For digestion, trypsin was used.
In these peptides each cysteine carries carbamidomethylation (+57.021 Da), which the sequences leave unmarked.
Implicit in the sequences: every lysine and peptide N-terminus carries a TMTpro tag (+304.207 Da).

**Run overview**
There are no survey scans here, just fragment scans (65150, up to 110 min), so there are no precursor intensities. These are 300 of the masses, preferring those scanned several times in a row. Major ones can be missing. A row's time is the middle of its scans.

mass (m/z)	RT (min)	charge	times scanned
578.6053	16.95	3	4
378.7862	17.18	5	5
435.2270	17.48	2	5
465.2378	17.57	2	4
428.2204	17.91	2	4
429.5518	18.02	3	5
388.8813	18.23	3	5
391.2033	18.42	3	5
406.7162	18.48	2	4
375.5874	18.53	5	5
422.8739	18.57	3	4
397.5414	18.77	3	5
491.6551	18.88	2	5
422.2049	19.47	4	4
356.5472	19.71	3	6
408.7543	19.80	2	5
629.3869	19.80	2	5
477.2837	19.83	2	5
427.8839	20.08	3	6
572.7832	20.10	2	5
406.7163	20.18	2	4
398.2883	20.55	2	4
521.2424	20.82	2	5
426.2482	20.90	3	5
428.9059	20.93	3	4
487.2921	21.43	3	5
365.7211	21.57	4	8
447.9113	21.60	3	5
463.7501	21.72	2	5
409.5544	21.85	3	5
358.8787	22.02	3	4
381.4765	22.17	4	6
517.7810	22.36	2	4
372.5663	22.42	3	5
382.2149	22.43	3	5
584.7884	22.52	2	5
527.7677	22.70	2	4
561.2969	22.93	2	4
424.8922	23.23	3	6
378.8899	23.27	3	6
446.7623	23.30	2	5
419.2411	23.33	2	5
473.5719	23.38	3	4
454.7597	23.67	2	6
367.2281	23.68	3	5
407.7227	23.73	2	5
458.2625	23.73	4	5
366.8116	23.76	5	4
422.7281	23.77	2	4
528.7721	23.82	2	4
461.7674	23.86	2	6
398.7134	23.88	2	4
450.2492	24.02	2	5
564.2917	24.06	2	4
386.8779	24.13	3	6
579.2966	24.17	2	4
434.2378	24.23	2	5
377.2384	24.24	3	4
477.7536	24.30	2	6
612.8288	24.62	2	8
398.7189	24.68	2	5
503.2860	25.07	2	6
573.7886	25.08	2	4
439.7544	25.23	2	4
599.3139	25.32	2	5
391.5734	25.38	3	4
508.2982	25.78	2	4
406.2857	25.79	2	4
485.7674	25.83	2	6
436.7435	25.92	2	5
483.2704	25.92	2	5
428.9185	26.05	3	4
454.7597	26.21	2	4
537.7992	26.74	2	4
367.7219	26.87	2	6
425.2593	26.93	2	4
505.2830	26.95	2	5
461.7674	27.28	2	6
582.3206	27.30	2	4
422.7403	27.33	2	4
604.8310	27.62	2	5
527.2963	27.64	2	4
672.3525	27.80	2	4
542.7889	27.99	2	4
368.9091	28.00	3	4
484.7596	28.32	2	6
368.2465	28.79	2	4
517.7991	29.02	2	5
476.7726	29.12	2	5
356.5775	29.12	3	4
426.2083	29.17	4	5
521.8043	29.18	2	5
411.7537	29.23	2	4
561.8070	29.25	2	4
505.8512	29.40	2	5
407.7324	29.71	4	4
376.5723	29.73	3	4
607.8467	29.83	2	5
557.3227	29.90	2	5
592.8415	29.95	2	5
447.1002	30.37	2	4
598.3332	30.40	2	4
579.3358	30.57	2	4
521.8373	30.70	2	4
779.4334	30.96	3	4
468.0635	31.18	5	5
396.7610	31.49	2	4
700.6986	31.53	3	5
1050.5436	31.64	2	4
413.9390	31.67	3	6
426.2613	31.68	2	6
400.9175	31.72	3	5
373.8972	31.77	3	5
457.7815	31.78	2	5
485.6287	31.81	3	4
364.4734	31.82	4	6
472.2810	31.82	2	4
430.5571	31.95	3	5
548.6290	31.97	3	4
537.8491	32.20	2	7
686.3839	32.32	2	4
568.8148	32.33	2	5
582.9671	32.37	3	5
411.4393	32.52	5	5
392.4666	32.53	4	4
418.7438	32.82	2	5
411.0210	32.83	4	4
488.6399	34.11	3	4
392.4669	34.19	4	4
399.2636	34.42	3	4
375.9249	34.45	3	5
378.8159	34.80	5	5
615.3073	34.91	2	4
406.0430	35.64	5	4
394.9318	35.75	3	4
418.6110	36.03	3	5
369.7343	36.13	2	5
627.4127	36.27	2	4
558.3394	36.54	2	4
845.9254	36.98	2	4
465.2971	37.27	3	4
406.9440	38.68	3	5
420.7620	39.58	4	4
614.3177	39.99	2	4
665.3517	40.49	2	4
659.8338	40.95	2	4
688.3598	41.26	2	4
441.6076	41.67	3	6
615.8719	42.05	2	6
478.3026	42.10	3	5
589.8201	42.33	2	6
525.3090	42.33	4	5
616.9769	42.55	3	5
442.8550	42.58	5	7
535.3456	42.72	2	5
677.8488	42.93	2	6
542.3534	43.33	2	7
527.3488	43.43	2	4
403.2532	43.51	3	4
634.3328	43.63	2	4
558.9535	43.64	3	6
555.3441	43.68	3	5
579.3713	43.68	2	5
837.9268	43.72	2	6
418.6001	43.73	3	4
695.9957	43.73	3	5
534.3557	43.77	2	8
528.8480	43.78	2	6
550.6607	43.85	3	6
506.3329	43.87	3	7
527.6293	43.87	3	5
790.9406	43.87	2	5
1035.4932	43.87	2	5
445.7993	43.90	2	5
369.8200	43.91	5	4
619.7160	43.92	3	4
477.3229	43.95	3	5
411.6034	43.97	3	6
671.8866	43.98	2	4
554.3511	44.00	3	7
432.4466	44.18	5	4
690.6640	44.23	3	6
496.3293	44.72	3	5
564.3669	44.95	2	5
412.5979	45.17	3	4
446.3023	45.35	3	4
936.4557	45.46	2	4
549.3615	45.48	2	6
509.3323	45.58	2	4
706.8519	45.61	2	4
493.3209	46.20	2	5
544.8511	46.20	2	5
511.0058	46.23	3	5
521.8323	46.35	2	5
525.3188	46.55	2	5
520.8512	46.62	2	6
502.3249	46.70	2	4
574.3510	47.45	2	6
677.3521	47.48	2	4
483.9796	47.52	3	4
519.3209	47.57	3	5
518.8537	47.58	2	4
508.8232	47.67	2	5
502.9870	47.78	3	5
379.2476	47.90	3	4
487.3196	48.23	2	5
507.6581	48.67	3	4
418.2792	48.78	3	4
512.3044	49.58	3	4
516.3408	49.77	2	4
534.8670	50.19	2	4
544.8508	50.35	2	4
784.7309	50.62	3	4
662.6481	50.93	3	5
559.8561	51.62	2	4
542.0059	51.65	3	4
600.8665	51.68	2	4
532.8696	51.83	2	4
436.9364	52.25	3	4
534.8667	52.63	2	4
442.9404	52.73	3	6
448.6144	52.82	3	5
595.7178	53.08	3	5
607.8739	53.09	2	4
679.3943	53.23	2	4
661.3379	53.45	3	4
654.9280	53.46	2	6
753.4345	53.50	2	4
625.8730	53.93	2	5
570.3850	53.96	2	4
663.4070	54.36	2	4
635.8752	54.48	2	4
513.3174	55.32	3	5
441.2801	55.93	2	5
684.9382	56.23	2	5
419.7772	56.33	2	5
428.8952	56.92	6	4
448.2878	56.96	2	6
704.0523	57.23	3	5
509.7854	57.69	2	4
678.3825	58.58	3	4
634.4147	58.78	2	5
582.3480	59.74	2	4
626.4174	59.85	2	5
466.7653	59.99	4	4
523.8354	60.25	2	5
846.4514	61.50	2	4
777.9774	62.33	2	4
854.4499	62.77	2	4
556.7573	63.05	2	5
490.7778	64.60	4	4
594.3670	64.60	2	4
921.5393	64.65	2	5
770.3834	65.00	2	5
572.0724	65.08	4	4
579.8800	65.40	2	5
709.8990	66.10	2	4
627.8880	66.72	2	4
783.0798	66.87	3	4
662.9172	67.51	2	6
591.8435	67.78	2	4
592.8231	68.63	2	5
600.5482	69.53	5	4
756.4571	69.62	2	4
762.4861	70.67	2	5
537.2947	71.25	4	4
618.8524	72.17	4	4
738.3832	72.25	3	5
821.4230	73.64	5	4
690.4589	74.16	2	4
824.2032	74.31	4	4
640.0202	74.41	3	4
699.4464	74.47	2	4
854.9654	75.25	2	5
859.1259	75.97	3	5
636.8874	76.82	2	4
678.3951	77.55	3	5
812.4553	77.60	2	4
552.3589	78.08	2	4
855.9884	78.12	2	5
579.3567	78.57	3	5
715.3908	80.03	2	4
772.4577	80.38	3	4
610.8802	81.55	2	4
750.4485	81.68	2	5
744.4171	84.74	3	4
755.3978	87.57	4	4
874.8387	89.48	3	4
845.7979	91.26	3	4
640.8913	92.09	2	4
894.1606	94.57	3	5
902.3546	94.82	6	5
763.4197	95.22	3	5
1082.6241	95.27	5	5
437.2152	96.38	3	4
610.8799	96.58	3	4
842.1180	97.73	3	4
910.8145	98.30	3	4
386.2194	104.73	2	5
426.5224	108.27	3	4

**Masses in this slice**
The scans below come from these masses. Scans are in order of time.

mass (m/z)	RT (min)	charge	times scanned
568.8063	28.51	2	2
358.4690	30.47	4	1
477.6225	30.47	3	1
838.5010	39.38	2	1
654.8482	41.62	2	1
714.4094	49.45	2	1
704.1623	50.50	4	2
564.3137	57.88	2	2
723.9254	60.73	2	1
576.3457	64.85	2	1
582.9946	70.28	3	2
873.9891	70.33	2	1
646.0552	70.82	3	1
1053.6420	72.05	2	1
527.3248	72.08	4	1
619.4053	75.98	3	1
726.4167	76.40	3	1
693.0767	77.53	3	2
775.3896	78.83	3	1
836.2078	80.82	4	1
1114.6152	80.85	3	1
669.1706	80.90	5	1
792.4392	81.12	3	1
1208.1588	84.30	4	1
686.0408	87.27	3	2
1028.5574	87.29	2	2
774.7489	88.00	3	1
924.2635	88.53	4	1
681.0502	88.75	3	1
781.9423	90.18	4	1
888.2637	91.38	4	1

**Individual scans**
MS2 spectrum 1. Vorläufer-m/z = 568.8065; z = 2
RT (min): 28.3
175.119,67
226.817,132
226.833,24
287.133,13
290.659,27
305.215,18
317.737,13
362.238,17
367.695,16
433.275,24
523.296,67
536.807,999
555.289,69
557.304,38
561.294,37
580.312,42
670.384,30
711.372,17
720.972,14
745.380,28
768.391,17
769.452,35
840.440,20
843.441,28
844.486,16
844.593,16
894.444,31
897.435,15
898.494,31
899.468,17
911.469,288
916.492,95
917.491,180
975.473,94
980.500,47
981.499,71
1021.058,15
Annotation:
ion	m/z
y1 +R	175.119
y5	557.304
b1 +G	362.238
b2 +A	433.275
b3 +M(+15.99)	580.312
y2-17	287.133
b5-64	670.384
b6-64	769.452
b7-64	898.494
prec-64^2	536.807
cleaved tag	305.215
Candidate sequences:
#1 GAM(+15.99)PGVER	90%

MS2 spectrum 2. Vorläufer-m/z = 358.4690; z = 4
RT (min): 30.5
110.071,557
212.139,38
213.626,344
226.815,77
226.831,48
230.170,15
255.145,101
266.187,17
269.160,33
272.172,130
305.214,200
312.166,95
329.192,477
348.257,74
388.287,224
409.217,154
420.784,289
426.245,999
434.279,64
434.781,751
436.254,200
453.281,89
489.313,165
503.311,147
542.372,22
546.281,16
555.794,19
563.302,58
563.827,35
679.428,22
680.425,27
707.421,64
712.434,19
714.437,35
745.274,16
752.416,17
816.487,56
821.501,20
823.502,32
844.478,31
Annotation:
ion	m/z
y2 +PR	272.172
y3 +G	329.192
y4 +P	426.245
y4^2	213.626
y5 +H	563.302
b1 +M	436.254
b2^2 +K	434.781
b3^2 +H	503.311
y2-17	255.145
y3-17	312.166
y4-17	409.217
y5-17	546.281
H immonium	110.071
cleaved tag	305.214
Candidate sequences:
#1 MKHPGPR	99%

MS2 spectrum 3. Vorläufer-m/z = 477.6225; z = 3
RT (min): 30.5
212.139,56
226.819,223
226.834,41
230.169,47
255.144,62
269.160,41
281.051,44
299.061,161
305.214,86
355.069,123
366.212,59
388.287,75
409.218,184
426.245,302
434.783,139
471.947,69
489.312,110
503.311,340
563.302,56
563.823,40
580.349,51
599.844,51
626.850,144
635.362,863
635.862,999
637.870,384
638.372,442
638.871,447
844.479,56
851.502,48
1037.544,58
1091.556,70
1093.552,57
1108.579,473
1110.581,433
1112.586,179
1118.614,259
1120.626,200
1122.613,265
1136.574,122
Same neutral mass as scan 2, in a different charge state and at about the same time. Recurring here: that scan's b2^2, b3^2, y4 and y5.
Annotation:
ion	m/z
y4	426.245
y5 +H	563.302
b2^2 +MK	434.783
b3^2 +H	503.311
b5^2 +PG	580.349
y2-17	255.144
y4-17	409.218
prec-17^3	471.947
cleaved tag	305.214
Candidate sequences:
#1 MKHPGPR	90%

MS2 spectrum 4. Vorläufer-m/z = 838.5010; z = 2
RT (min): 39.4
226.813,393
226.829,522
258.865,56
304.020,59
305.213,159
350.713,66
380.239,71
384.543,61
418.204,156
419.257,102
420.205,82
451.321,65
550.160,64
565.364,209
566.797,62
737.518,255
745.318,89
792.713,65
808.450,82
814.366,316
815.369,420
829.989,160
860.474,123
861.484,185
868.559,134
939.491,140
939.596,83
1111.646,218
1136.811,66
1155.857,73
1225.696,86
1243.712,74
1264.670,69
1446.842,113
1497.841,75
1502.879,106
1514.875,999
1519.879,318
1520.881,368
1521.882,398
Annotation:
ion	m/z
y1 +K	451.321
y2 +N	565.364
y5 +AGD	808.450
y6 +M	939.491
b1 +K	737.518
b2 +M	868.559
b3 +A	939.596
b5 +GD	1111.646
b6 +N	1225.696
prec-17^2	829.989
cleaved tag	305.213
Candidate sequences:
#1 KMAGDNK	99%

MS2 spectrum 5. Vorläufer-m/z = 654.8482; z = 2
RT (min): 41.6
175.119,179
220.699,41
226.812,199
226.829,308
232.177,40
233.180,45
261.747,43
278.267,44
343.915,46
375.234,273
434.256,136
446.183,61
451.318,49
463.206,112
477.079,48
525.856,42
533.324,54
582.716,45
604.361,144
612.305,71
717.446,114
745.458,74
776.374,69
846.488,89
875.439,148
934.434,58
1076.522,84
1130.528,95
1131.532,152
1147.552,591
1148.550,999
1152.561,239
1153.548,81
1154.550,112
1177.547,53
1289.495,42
Annotation:
ion	m/z
y1 +R	175.119
y3 +CQ	463.206
y6 +AIE	776.374
y7 +V	875.439
b1 +E	434.256
b2 +V	533.324
b3 +A	604.361
b4 +I	717.446
b5 +E	846.488
y3-17	446.183
Candidate sequences:
#1 EVAIECQR	99%

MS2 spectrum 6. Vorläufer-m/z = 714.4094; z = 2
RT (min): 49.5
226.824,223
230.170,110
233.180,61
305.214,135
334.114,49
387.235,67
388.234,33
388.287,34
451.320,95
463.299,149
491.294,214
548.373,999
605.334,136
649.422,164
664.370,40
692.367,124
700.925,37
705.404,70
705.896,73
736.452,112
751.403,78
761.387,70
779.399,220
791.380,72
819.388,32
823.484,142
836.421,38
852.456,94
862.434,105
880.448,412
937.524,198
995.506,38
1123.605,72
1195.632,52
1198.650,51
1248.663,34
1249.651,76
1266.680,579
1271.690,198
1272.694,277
Annotation:
ion	m/z
y1 +K	451.320
y2 +P	548.373
y3 +T	649.422
y4 +S	736.452
y5 +S	823.484
y6 +N	937.524
b1 +W	491.294
b2 +N	605.334
b3 +S	692.367
b4 +S	779.399
b5 +T	880.448
b4-18	761.387
b5-18	862.434
a1	463.299
a3	664.370
a4	751.403
a5	852.456
prec-18^2	705.404
prec-17^2	705.896
cleaved tag	305.214
Candidate sequences:
#1 WNSSTPK	99%

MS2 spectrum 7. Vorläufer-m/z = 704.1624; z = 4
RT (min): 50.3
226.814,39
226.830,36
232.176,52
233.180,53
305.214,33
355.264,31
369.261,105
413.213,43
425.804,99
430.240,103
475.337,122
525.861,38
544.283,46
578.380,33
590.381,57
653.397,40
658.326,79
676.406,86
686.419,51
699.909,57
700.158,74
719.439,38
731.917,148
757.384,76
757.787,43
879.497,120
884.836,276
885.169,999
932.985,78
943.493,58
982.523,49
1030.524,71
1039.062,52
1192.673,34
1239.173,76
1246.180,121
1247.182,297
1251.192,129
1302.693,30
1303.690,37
Annotation:
ion	m/z
y4	430.240
y5 +N	544.283
y6 +N	658.326
y9 +SVV	943.493
y10 +S	1030.524
y11^2 +K	731.917
y15^2	932.985
y16^2 +V	982.523
y17^2 +I	1039.062
b1^2 +K	369.261
b2^2 +I	425.804
b3^2 +V	475.337
b4^2 +T	525.861
b5^2 +E	590.381
b7^2 +GD	676.406
b10^3 +KSS	653.397
b11^3 +V	686.419
b12^3 +V	719.439
y4-17	413.213
prec-17^4	699.909
cleaved tag	305.214
prec-17^4 13C	700.158
Candidate sequences:
#1 KIVTEGDKSSVVNNPTGR	99%

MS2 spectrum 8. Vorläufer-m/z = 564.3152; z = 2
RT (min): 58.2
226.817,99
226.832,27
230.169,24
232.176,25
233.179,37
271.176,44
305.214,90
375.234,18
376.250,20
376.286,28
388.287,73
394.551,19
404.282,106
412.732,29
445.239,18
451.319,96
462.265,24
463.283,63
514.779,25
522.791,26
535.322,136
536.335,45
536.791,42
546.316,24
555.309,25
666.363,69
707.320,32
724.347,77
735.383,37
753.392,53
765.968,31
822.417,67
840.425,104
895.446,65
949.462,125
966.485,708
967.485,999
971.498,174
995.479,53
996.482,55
Annotation:
ion	m/z
y3 +SLR	375.234
y4 +S	462.265
y6 +MM	724.347
b1 +V	404.282
b2 +M	535.322
b3 +M	666.363
b4 +S	753.392
b5 +S	840.425
y2-17	271.176
y4-17	445.239
y6-17	707.320
b4-18	735.383
b5-18	822.417
a1	376.286
prec-18^2	555.309
cleaved tag	305.214
Candidate sequences:
#1 VMMSSLR	99%

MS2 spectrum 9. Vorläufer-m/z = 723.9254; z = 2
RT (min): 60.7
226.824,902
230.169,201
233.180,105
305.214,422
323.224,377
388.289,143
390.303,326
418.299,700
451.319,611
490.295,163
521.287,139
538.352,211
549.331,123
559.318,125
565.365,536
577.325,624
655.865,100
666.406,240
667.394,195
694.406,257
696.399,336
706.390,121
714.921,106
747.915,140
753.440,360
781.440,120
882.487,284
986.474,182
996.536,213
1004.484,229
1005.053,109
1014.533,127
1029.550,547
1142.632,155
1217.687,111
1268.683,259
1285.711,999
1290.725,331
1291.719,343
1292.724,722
Annotation:
ion	m/z
y1 +K	451.319
y3 +TN	666.406
y4 +S	753.440
y6 +FE	1029.550
b1 +I	418.299
b2 +F	565.365
b3 +E	694.406
b4 +S	781.440
b5 +T	882.487
b6 +N	996.536
a1	390.303
prec-18^2	714.921
cleaved tag	305.214
Candidate sequences:
#1 IFESTNK	99%

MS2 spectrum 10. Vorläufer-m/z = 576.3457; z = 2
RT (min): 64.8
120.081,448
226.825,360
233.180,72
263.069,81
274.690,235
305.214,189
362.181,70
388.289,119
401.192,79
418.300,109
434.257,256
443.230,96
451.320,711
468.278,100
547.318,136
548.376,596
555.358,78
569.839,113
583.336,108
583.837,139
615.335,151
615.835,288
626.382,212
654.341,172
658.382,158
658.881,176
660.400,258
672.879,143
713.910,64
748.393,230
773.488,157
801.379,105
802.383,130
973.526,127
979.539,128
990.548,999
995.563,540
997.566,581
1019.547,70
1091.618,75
Annotation:
ion	m/z
b4	547.318
b5 +L	660.400
b6 +L	773.488
y3-17	362.181
F immonium	120.081
cleaved tag	305.214
Candidate sequences:
#1 GGGALLFGR	65%

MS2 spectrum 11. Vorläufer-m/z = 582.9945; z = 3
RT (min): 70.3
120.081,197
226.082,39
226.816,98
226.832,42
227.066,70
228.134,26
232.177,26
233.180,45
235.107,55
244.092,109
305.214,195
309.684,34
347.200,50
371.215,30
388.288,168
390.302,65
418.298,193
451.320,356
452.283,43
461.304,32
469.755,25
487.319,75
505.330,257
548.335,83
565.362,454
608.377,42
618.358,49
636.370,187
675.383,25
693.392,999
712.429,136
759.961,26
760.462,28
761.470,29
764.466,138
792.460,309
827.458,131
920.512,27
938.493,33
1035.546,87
Annotation:
ion	m/z
y1 +K	451.320
y2 +N	565.362
y3 +F	712.429
y4 +D	827.458
b1 +L	418.298
b2 +S	505.330
b3 +M	636.370
b4 +G	693.392
b5 +V	792.460
b6 +Q	920.512
b7 +D	1035.546
y2-17	548.335
y5-17	938.493
b2-18	487.319
b3-18	618.358
b4-18	675.383
a1	390.302
a3	608.377
a5	764.466
internal VQ	228.134
internal QD	244.092
F immonium	120.081
cleaved tag	305.214
Candidate sequences:
#1 LSMGVQDFNK	99%

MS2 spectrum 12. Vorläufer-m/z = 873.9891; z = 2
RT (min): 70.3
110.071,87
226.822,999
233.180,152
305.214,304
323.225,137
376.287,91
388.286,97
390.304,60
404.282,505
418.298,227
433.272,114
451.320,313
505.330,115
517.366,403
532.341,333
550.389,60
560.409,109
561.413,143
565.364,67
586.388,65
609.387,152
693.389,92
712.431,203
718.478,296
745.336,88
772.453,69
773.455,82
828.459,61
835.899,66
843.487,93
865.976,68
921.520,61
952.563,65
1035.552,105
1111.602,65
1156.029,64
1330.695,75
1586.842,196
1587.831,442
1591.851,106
Same neutral mass as scan 11, in a different charge state and at about the same time. Recurring here: scan 11's b1, b2, b4, b7, y1, y2 and y3.
Annotation:
ion	m/z
y1 +K	451.320
y2 +N	565.364
y3 +F	712.431
y7	1111.602
b1 +L	418.298
b2 +S	505.330
b4 +MG	693.389
b7 +VQD	1035.552
a1	390.304
cleaved tag	305.214
Candidate sequences:
#1 LSMGVQDFNK	99%

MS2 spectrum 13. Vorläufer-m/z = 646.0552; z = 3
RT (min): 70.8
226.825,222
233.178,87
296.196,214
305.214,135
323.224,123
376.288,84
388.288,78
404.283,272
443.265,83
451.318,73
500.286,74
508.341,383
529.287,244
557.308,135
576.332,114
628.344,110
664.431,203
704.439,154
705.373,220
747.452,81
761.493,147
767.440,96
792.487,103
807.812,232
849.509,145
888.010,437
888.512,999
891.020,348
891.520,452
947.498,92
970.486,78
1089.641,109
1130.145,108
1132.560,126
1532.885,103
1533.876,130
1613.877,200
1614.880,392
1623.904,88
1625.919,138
Annotation:
ion	m/z
y4	529.287
y10	1532.885
b1 +V	404.283
b4 +TLE	747.452
b7^2 +EVK	704.439
a1	376.288
cleaved tag	305.214
y10 13C	1533.876
Candidate sequences:
#1 VTLEEVKPWAR	90%

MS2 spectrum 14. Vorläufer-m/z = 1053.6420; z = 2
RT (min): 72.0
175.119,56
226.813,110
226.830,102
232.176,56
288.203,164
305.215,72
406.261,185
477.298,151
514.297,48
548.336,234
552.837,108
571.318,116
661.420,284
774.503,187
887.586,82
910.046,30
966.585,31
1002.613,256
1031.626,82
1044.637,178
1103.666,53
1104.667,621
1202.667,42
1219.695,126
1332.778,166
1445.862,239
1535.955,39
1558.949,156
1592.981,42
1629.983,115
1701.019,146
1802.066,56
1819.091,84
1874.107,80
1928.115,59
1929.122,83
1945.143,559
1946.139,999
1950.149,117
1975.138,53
Annotation:
ion	m/z
y1 +R	175.119
y2 +I	288.203
y4 +PE	514.297
y5 +G	571.318
y7 +TK	1104.667
y7^2	552.837
y8 +D	1219.695
y9 +L	1332.778
y10 +L	1445.862
y11 +I	1558.949
y12 +A	1629.983
y13 +A	1701.019
b1 +T	406.261
b2 +A	477.298
b3 +A	548.336
b4 +I	661.420
b5 +L	774.503
b6 +L	887.586
b7 +D	1002.613
b8 +T	1103.666
b9 +K	1535.955
b10 +G	1592.981
b12 +PE	1819.091
b12^2	910.046
b13^2 +I	966.585
y8-17	1202.667
b12-17	1802.066
prec-18^2	1044.637
cleaved tag	305.215
Candidate sequences:
#1 TAAILLDTKGPEIR	99%

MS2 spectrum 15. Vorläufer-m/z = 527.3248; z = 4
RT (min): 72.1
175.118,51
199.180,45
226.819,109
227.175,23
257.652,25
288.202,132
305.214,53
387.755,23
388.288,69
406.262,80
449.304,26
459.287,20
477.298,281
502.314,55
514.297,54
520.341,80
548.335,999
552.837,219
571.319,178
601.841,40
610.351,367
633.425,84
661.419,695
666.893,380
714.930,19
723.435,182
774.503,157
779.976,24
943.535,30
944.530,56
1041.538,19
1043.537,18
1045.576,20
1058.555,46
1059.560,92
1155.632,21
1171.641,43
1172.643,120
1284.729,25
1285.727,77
Same neutral mass as scan 14, at another charge and at about the same time. Recurring here: scan 14's b3, b4, b5, y1, y2, y4, y5 and y7^2.
Annotation:
ion	m/z
y1 +R	175.118
y2 +I	288.202
y4 +PE	514.297
y4^2	257.652
y5 +G	571.319
y6^2 +K	502.314
y7^2 +T	552.837
y8^2 +D	610.351
y9^2 +L	666.893
y10^2 +L	723.435
y11^2 +I	779.976
b1 +T	406.262
b2 +A	477.298
b3 +A	548.335
b4 +I	661.419
b5 +L	774.503
y8-17^2	601.841
b2-18	459.287
a2	449.304
a3	520.341
a4	633.425
internal IL-28	199.180
internal IL	227.175
cleaved tag	305.214
Candidate sequences:
#1 TAAILLDTKGPEIR	99%

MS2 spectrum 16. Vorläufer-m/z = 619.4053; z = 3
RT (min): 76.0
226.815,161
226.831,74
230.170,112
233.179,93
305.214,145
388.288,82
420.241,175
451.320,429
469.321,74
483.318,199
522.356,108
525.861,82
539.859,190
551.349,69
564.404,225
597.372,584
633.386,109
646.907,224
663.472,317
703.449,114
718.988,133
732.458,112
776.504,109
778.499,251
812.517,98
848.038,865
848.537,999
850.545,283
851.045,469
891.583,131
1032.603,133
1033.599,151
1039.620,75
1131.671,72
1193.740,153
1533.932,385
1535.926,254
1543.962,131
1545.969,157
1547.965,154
Annotation:
ion	m/z
y1 +K	451.320
y2 +L	564.404
y3 +V	663.472
y4 +D	778.499
y5 +I	891.583
y7^2 +KL	718.988
b1 +D	420.241
b3^2 +KL	483.318
b4^2 +I	539.859
b5 +D	1193.740
b5^2	597.372
b6^2 +V	646.907
b7^2 +L	703.449
cleaved tag	305.214
Candidate sequences:
#1 DKLIDVLK	99%

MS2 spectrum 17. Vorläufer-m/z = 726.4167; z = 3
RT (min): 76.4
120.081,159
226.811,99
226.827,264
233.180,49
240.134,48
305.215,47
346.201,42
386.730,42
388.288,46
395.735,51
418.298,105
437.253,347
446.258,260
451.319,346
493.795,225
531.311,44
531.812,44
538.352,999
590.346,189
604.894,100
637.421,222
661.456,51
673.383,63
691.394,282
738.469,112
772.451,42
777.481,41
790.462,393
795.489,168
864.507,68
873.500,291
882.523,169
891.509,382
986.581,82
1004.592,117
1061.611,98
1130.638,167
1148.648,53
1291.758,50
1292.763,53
Annotation:
ion	m/z
y1 +K	451.319
y2 +S	538.352
y3 +V	637.421
y4 +T	738.469
y5 +G	795.489
y6 +S	882.523
b1 +I	418.298
b3 +GD	590.346
b4 +T	691.394
b5 +V	790.462
b6 +T	891.509
b7 +I	1004.592
b8 +G	1061.611
b9 +S	1148.648
y5-18	777.481
y6-18	864.507
b4-18	673.383
b5-18	772.451
b6-18	873.500
b7-18	986.581
b9-18	1130.638
F immonium	120.081
cleaved tag	305.215
Candidate sequences:
#1 IGDTVTIGSFSGTVSK	99%

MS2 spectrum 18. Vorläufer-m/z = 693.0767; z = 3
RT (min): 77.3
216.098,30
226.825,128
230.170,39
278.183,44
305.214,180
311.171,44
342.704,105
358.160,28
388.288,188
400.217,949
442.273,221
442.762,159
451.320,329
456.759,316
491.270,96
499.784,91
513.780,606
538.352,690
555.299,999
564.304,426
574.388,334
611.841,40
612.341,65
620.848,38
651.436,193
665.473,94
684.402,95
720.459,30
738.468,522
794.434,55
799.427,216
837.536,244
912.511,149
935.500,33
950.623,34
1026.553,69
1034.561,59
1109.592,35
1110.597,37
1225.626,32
Annotation:
ion	m/z
y1 +K	451.320
y2 +S	538.352
y3 +L	651.436
y4 +S	738.468
y5 +V	837.536
y6 +L	950.623
b1 +H	442.273
b2^2 +L	278.183
b3 +E	684.402
b3^2	342.704
b4 +D	799.427
b4^2	400.217
b5 +L	912.511
b5^2	456.759
b6 +N	1026.553
b6^2	513.780
b7^2 +T	564.304
b8^2 +L	620.848
y4-18	720.459
b7-18	1109.592
b7-18^2	555.299
b8-18^2	611.841
internal NT	216.098
internal LED	358.160
cleaved tag	305.214
b7-18 13C	1110.597
Candidate sequences:
#1 HLEDLNTLVSLSK	99%

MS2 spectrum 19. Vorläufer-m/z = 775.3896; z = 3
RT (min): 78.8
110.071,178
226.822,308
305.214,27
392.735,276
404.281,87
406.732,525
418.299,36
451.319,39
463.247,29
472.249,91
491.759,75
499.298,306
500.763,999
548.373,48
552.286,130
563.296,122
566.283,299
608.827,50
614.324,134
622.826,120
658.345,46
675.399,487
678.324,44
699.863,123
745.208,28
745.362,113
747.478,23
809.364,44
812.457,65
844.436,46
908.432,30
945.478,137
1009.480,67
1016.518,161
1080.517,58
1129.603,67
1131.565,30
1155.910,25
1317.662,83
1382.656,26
Annotation:
ion	m/z
y5	563.296
y6 +N(+0.98)	678.324
y7 +M	809.364
y8 +V	908.432
y9 +T	1009.480
y10 +A	1080.517
b1 +V	404.281
b4 +VGD	675.399
b5 +H	812.457
b5^2	406.732
b6^2 +M	472.249
b7^2 +G	500.763
b8 +M	1131.565
b8^2	566.283
b9^2 +L	622.826
b10^2 +A	658.345
y5-64	499.298
y6-64	614.324
y7-64	745.362
y8-64	844.436
y9-64	945.478
y10-64	1016.518
y11-64	1129.603
y13-64	1317.662
b6-18^2	463.247
b7-18^2	491.759
b11-18^2	699.863
H immonium	110.071
cleaved tag	305.214
Candidate sequences:
#1 VVGDHMGMLATVMN(+0.98)GLAM(+15.99)R	99%

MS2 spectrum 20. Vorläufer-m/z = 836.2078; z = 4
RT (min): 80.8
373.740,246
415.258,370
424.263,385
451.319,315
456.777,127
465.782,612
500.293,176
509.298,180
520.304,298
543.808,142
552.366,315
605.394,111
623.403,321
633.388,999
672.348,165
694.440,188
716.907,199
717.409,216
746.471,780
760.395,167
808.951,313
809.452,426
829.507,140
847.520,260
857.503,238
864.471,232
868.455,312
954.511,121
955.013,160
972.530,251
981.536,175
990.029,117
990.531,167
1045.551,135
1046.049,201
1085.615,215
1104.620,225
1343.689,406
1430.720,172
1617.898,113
Annotation:
ion	m/z
y1 +K	451.319
y2 +T	552.366
y3 +A	623.403
y4 +A	694.440
y5 +Y	857.503
y6 +D	972.530
y7 +L	1085.615
y10^2 +PHL	716.907
y12^2 +PS	808.951
y14^2 +YQ	954.511
y15^2 +A	990.029
b3 +GAS	520.304
b4 +I	633.388
b5 +I	746.471
b6 +T	847.520
y3-18	605.394
y13-17^2	864.471
y16-17^2	1045.551
b2-18	415.258
b6-18	829.507
b9-18	1104.620
y10^2 13C	717.409
y12^2 13C	809.452
y14^2 13C	955.013
y15^2 13C	990.531
y16-17^2 13C	1046.049
Candidate sequences:
#1 GASIITTSSIQAYQPSPHLLDYAATK	99%

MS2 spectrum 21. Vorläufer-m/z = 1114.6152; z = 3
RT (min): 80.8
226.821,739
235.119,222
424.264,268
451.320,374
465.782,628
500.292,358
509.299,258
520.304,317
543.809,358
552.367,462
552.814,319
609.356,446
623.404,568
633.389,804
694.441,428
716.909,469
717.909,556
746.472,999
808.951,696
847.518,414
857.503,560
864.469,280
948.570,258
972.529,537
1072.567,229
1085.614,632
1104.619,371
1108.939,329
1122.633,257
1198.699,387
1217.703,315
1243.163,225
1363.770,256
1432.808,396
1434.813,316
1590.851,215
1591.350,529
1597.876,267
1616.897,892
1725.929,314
The same neutral mass as scan 20, at another charge and at about the same time. The peaks in common include that scan's y2, y3, y4, y5, y6, y7, y10^2 and y12^2.
Annotation:
ion	m/z
y1 +K	451.320
y2 +T	552.367
y3 +A	623.404
y4 +A	694.441
y5 +Y	857.503
y6 +D	972.529
y7 +L	1085.614
y8 +L	1198.699
y10 +PH	1432.808
y10^2	716.909
y12 +PS	1616.897
y12^2	808.951
b3 +GAS	520.304
b4 +I	633.389
b5 +I	746.472
b6 +T	847.518
b7 +T	948.570
b9 +SS	1122.633
b11 +IQ	1363.770
b12 +A	1434.813
b13 +Y	1597.876
b14 +Q	1725.929
b18^2	1072.567
b21^2 +LLD	1243.163
y13-17^2	864.469
b9-18	1104.619
b10-18	1217.703
prec-17^3	1108.939
internal PH	235.119
Candidate sequences:
#1 GASIITTSSIQAYQPSPHLLDYAATK	99%

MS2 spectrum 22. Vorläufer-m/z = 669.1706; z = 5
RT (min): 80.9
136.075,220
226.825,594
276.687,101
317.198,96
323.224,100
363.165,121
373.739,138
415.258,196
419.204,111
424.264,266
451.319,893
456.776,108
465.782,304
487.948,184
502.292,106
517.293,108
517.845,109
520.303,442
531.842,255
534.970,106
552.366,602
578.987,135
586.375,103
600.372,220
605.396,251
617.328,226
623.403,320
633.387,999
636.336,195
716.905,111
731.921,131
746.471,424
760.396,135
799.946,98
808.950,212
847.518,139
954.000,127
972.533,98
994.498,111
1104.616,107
Same neutral mass as scan 21, in a different charge state and at about the same time. Shared peaks include that scan's b5, b6, y1, y2, y3, y6, y10^2 and y12^2.
Annotation:
ion	m/z
y1 +K	451.319
y2 +T	552.366
y2^2	276.687
y3 +A	623.403
y6 +DYA	972.533
y10^2	716.905
y12^2 +PS	808.950
b3 +GAS	520.303
b4 +I	633.387
b5 +I	746.471
b6 +T	847.518
y3-18	605.396
y12-18^2	799.946
b2-18	415.258
b3-18	502.292
b9-18	1104.616
internal QAY	363.165
internal PSPH	419.204
Y immonium	136.075
Candidate sequences:
#1 GASIITTSSIQAYQPSPHLLDYAATK	90%

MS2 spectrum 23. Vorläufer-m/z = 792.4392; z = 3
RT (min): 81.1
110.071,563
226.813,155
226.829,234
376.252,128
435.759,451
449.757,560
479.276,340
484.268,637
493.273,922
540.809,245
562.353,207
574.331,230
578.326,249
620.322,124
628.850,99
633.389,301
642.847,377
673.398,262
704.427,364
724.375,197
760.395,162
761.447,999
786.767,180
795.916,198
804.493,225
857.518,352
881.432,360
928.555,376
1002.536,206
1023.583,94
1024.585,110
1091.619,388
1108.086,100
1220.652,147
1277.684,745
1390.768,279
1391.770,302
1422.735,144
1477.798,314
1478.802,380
Annotation:
ion	m/z
y6	574.331
y7 +V	673.398
y9 +AL	857.518
y10 +A	928.555
y11 +Y	1091.619
y12 +E	1220.652
y13 +G	1277.684
y14 +I	1390.768
y15 +S	1477.798
b1 +A	376.252
b3 +SV	562.353
b4 +A	633.389
b5 +A	704.427
b6 +G	761.447
b7^2 +H	449.757
b8^2 +S	493.273
b10^2 +IG	578.326
b11^2 +E	642.847
b12^2 +Y	724.375
b8-18^2	484.268
b9-18^2	540.809
prec-17^3	786.767
H immonium	110.071
y14 13C	1391.770
y15 13C	1478.802
Candidate sequences:
#1 ASVAAGHSIGEYAALVAAGVTR	99%

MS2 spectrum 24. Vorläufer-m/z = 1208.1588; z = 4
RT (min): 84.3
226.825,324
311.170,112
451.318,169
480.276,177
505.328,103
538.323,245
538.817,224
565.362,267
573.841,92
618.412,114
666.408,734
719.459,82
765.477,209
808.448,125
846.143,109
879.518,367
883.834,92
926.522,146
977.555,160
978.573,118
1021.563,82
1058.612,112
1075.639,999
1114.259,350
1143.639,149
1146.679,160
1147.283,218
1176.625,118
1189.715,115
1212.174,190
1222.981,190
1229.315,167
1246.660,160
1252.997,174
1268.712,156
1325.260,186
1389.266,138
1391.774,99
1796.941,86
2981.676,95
Annotation: no ion series assigned
Candidate sequences: no peptide assigned

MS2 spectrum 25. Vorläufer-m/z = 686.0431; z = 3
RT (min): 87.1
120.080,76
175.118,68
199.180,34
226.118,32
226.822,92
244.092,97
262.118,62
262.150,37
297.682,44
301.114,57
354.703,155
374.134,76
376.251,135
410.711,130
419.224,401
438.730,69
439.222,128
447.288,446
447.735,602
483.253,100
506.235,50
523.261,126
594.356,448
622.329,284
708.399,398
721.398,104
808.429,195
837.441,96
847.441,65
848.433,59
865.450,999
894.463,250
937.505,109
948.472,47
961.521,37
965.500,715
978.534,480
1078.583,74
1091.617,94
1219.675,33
Annotation:
ion	m/z
y1 +R	175.118
y2 +S	262.150
y4 +NF	523.261
y5 +V	622.329
y6 +V	721.398
y7 +S	808.429
y8 +G	865.450
y9 +L	978.534
y10 +I	1091.617
y12 +GA	1219.675
b1 +A	376.251
b2 +A	447.288
b3 +F	594.356
b4 +N	708.399
b5 +E	837.441
b6 +G	894.463
b7 +A	965.500
b8 +I	1078.583
y4-17	506.235
y8-18	847.441
b7-17	948.472
a7	937.505
internal NE	244.092
internal FN	262.118
internal NEG	301.114
F immonium	120.080
Candidate sequences:
#1 AAFNEGAILGSVVNFSR	99%

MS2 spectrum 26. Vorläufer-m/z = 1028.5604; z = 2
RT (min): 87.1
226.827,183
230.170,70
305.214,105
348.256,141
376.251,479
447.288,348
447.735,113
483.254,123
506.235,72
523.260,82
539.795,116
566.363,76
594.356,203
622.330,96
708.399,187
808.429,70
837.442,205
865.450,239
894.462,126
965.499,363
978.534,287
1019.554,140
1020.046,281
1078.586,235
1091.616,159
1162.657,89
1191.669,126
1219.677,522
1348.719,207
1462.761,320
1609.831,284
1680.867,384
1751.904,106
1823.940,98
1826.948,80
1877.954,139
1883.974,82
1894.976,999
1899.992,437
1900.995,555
The same neutral mass as scan 25, in a different charge state and at about the same time. The peaks in common include that scan's b8, y4, y5, y7, y8, y9, y10 and y12.
Annotation:
ion	m/z
y4	523.260
y5 +V	622.330
y7 +SV	808.429
y8 +G	865.450
y9 +L	978.534
y10 +I	1091.616
y11 +A	1162.657
y12 +G	1219.677
y13 +E	1348.719
y14 +N	1462.761
y15 +F	1609.831
y16 +A	1680.867
b1 +A	376.251
b2 +A	447.288
b3 +F	594.356
b4 +N	708.399
b5 +E	837.442
b6 +G	894.462
b7 +A	965.499
b8 +I	1078.586
b9 +L	1191.669
y4-17	506.235
a1	348.256
a3	566.363
prec-18^2	1019.554
prec-17^2	1020.046
cleaved tag	305.214
Candidate sequences:
#1 AAFNEGAILGSVVNFSR	99%

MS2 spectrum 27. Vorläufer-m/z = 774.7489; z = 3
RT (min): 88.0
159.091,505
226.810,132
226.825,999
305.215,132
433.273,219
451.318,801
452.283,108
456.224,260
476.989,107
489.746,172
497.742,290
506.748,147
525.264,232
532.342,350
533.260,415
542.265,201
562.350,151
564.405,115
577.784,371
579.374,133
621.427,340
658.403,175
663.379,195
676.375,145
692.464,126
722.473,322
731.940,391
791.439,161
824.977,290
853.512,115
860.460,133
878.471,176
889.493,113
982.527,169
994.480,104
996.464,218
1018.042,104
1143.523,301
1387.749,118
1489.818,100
Annotation:
ion	m/z
y1 +K	451.318
y2 +I	564.405
y3 +G	621.427
y4 +T	722.473
y5 +M	853.512
b1 +F	452.283
cleaved tag	305.215
Candidate sequences:
#1 FEDQATSAAMLMTGIK	90%

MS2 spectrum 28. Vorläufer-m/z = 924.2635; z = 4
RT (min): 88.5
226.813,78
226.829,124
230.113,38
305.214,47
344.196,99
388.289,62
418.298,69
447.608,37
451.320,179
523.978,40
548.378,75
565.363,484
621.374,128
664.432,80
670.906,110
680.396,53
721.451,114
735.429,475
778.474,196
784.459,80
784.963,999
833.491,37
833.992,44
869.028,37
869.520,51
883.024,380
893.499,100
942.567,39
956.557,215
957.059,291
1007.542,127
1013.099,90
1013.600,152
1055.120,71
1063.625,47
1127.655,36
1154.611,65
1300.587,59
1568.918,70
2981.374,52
Annotation:
ion	m/z
y1 +K	451.320
y3 +VN	664.432
y4 +G	721.451
y5 +G	778.474
y6 +D	893.499
y7 +N	1007.542
y8 +F	1154.611
b1 +I	418.298
b2 +F	565.363
b3 +D	680.396
b5^2 +EK	621.374
b6^2 +V	670.906
b7^2 +E	735.429
b8 +V	1568.918
b8^2	784.963
b9^2 +P	833.491
b10^2 +V	883.024
b11^2 +F	956.557
b12^2 +L	1013.099
b13^2 +T	1063.625
b14^2 +Q	1127.655
b13-17^2	1055.120
internal TQ	230.113
internal PVF	344.196
cleaved tag	305.214
b9^2 13C	833.992
b11^2 13C	957.059
b12^2 13C	1013.600
Candidate sequences:
#1 IFDEKVEVPVFLTQASQFNDGGVNK	99%

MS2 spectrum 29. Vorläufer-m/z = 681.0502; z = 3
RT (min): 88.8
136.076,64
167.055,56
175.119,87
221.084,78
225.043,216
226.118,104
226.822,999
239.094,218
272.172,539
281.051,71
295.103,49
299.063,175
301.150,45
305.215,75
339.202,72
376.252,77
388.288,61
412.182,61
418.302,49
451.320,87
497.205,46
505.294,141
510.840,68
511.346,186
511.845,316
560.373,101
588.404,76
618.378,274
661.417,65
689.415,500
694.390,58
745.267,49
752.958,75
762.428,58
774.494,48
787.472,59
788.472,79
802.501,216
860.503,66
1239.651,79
Annotation:
ion	m/z
y1 +R	175.119
y2 +P	272.172
y10	1239.651
b1 +A	376.252
b2 +E	505.294
b3 +L	618.378
b4 +A	689.415
b5 +I	802.501
a4	661.417
internal IPQ	339.202
cleaved tag	305.215
Candidate sequences:
#1 AELAIPQLTWLNDPR	90%

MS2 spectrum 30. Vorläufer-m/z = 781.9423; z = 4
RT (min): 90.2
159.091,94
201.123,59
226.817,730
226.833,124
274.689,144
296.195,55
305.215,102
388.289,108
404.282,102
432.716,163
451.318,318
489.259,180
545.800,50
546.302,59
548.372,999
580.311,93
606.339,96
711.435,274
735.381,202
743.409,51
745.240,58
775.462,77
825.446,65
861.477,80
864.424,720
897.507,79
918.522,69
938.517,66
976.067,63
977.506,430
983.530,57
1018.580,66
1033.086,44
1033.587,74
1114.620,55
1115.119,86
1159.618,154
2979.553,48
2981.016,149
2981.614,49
Annotation:
ion	m/z
y1 +K	451.318
y2 +P	548.372
y2^2	274.689
y3 +Y	711.435
y4 +W	897.507
y8^2	861.477
b1 +V	404.282
b3 +SD	606.339
b4 +E	735.381
b5 +E	864.424
b6 +L	977.506
b12^2	976.067
b13^2 +N	1033.086
b14^2 +Y	1114.620
b8-18	1159.618
internal LS	201.123
internal IDKN	775.462
internal DKNY	825.446
W immonium	159.091
cleaved tag	305.215
b13^2 13C	1033.587
b14^2 13C	1115.119
Candidate sequences:
#1 VSDEELLSLIDKNYWYPK	99%

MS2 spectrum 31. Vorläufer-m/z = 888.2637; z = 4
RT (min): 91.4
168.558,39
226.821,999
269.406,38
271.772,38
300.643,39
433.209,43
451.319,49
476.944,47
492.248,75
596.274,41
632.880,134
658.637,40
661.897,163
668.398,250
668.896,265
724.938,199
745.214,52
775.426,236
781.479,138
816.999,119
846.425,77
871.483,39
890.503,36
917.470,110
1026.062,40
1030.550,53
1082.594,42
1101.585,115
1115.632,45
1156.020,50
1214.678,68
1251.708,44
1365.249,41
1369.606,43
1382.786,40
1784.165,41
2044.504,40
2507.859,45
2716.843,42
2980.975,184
Annotation: no ion series assigned
Candidate sequences: unidentified

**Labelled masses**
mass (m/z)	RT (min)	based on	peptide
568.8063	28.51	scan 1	GAM(+15.99)PGVER
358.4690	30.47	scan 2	MKHPGPR
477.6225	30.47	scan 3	MKHPGPR
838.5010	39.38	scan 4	KMAGDNK
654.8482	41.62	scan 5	EVAIECQR
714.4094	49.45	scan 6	WNSSTPK
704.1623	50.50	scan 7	KIVTEGDKSSVVNNPTGR
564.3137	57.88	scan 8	VMMSSLR
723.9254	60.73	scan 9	IFESTNK
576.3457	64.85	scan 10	GGGALLFGR (uncertain)
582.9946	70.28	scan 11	LSMGVQDFNK
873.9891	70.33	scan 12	LSMGVQDFNK
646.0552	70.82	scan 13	VTLEEVKPWAR
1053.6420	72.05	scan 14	TAAILLDTKGPEIR
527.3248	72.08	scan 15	TAAILLDTKGPEIR
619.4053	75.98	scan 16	DKLIDVLK
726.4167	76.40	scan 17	IGDTVTIGSFSGTVSK
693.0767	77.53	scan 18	HLEDLNTLVSLSK
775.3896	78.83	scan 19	VVGDHMGMLATVMN(+0.98)GLAM(+15.99)R
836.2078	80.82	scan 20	GASIITTSSIQAYQPSPHLLDYAATK
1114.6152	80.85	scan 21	GASIITTSSIQAYQPSPHLLDYAATK
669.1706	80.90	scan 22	GASIITTSSIQAYQPSPHLLDYAATK
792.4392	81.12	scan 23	ASVAAGHSIGEYAALVAAGVTR
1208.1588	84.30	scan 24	unlabelled
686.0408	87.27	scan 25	AAFNEGAILGSVVNFSR
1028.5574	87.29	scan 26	AAFNEGAILGSVVNFSR
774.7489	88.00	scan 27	FEDQATSAAMLMTGIK
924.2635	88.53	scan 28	IFDEKVEVPVFLTQASQFNDGGVNK
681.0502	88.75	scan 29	AELAIPQLTWLNDPR
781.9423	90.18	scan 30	VSDEELLSLIDKNYWYPK
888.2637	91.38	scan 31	unlabelled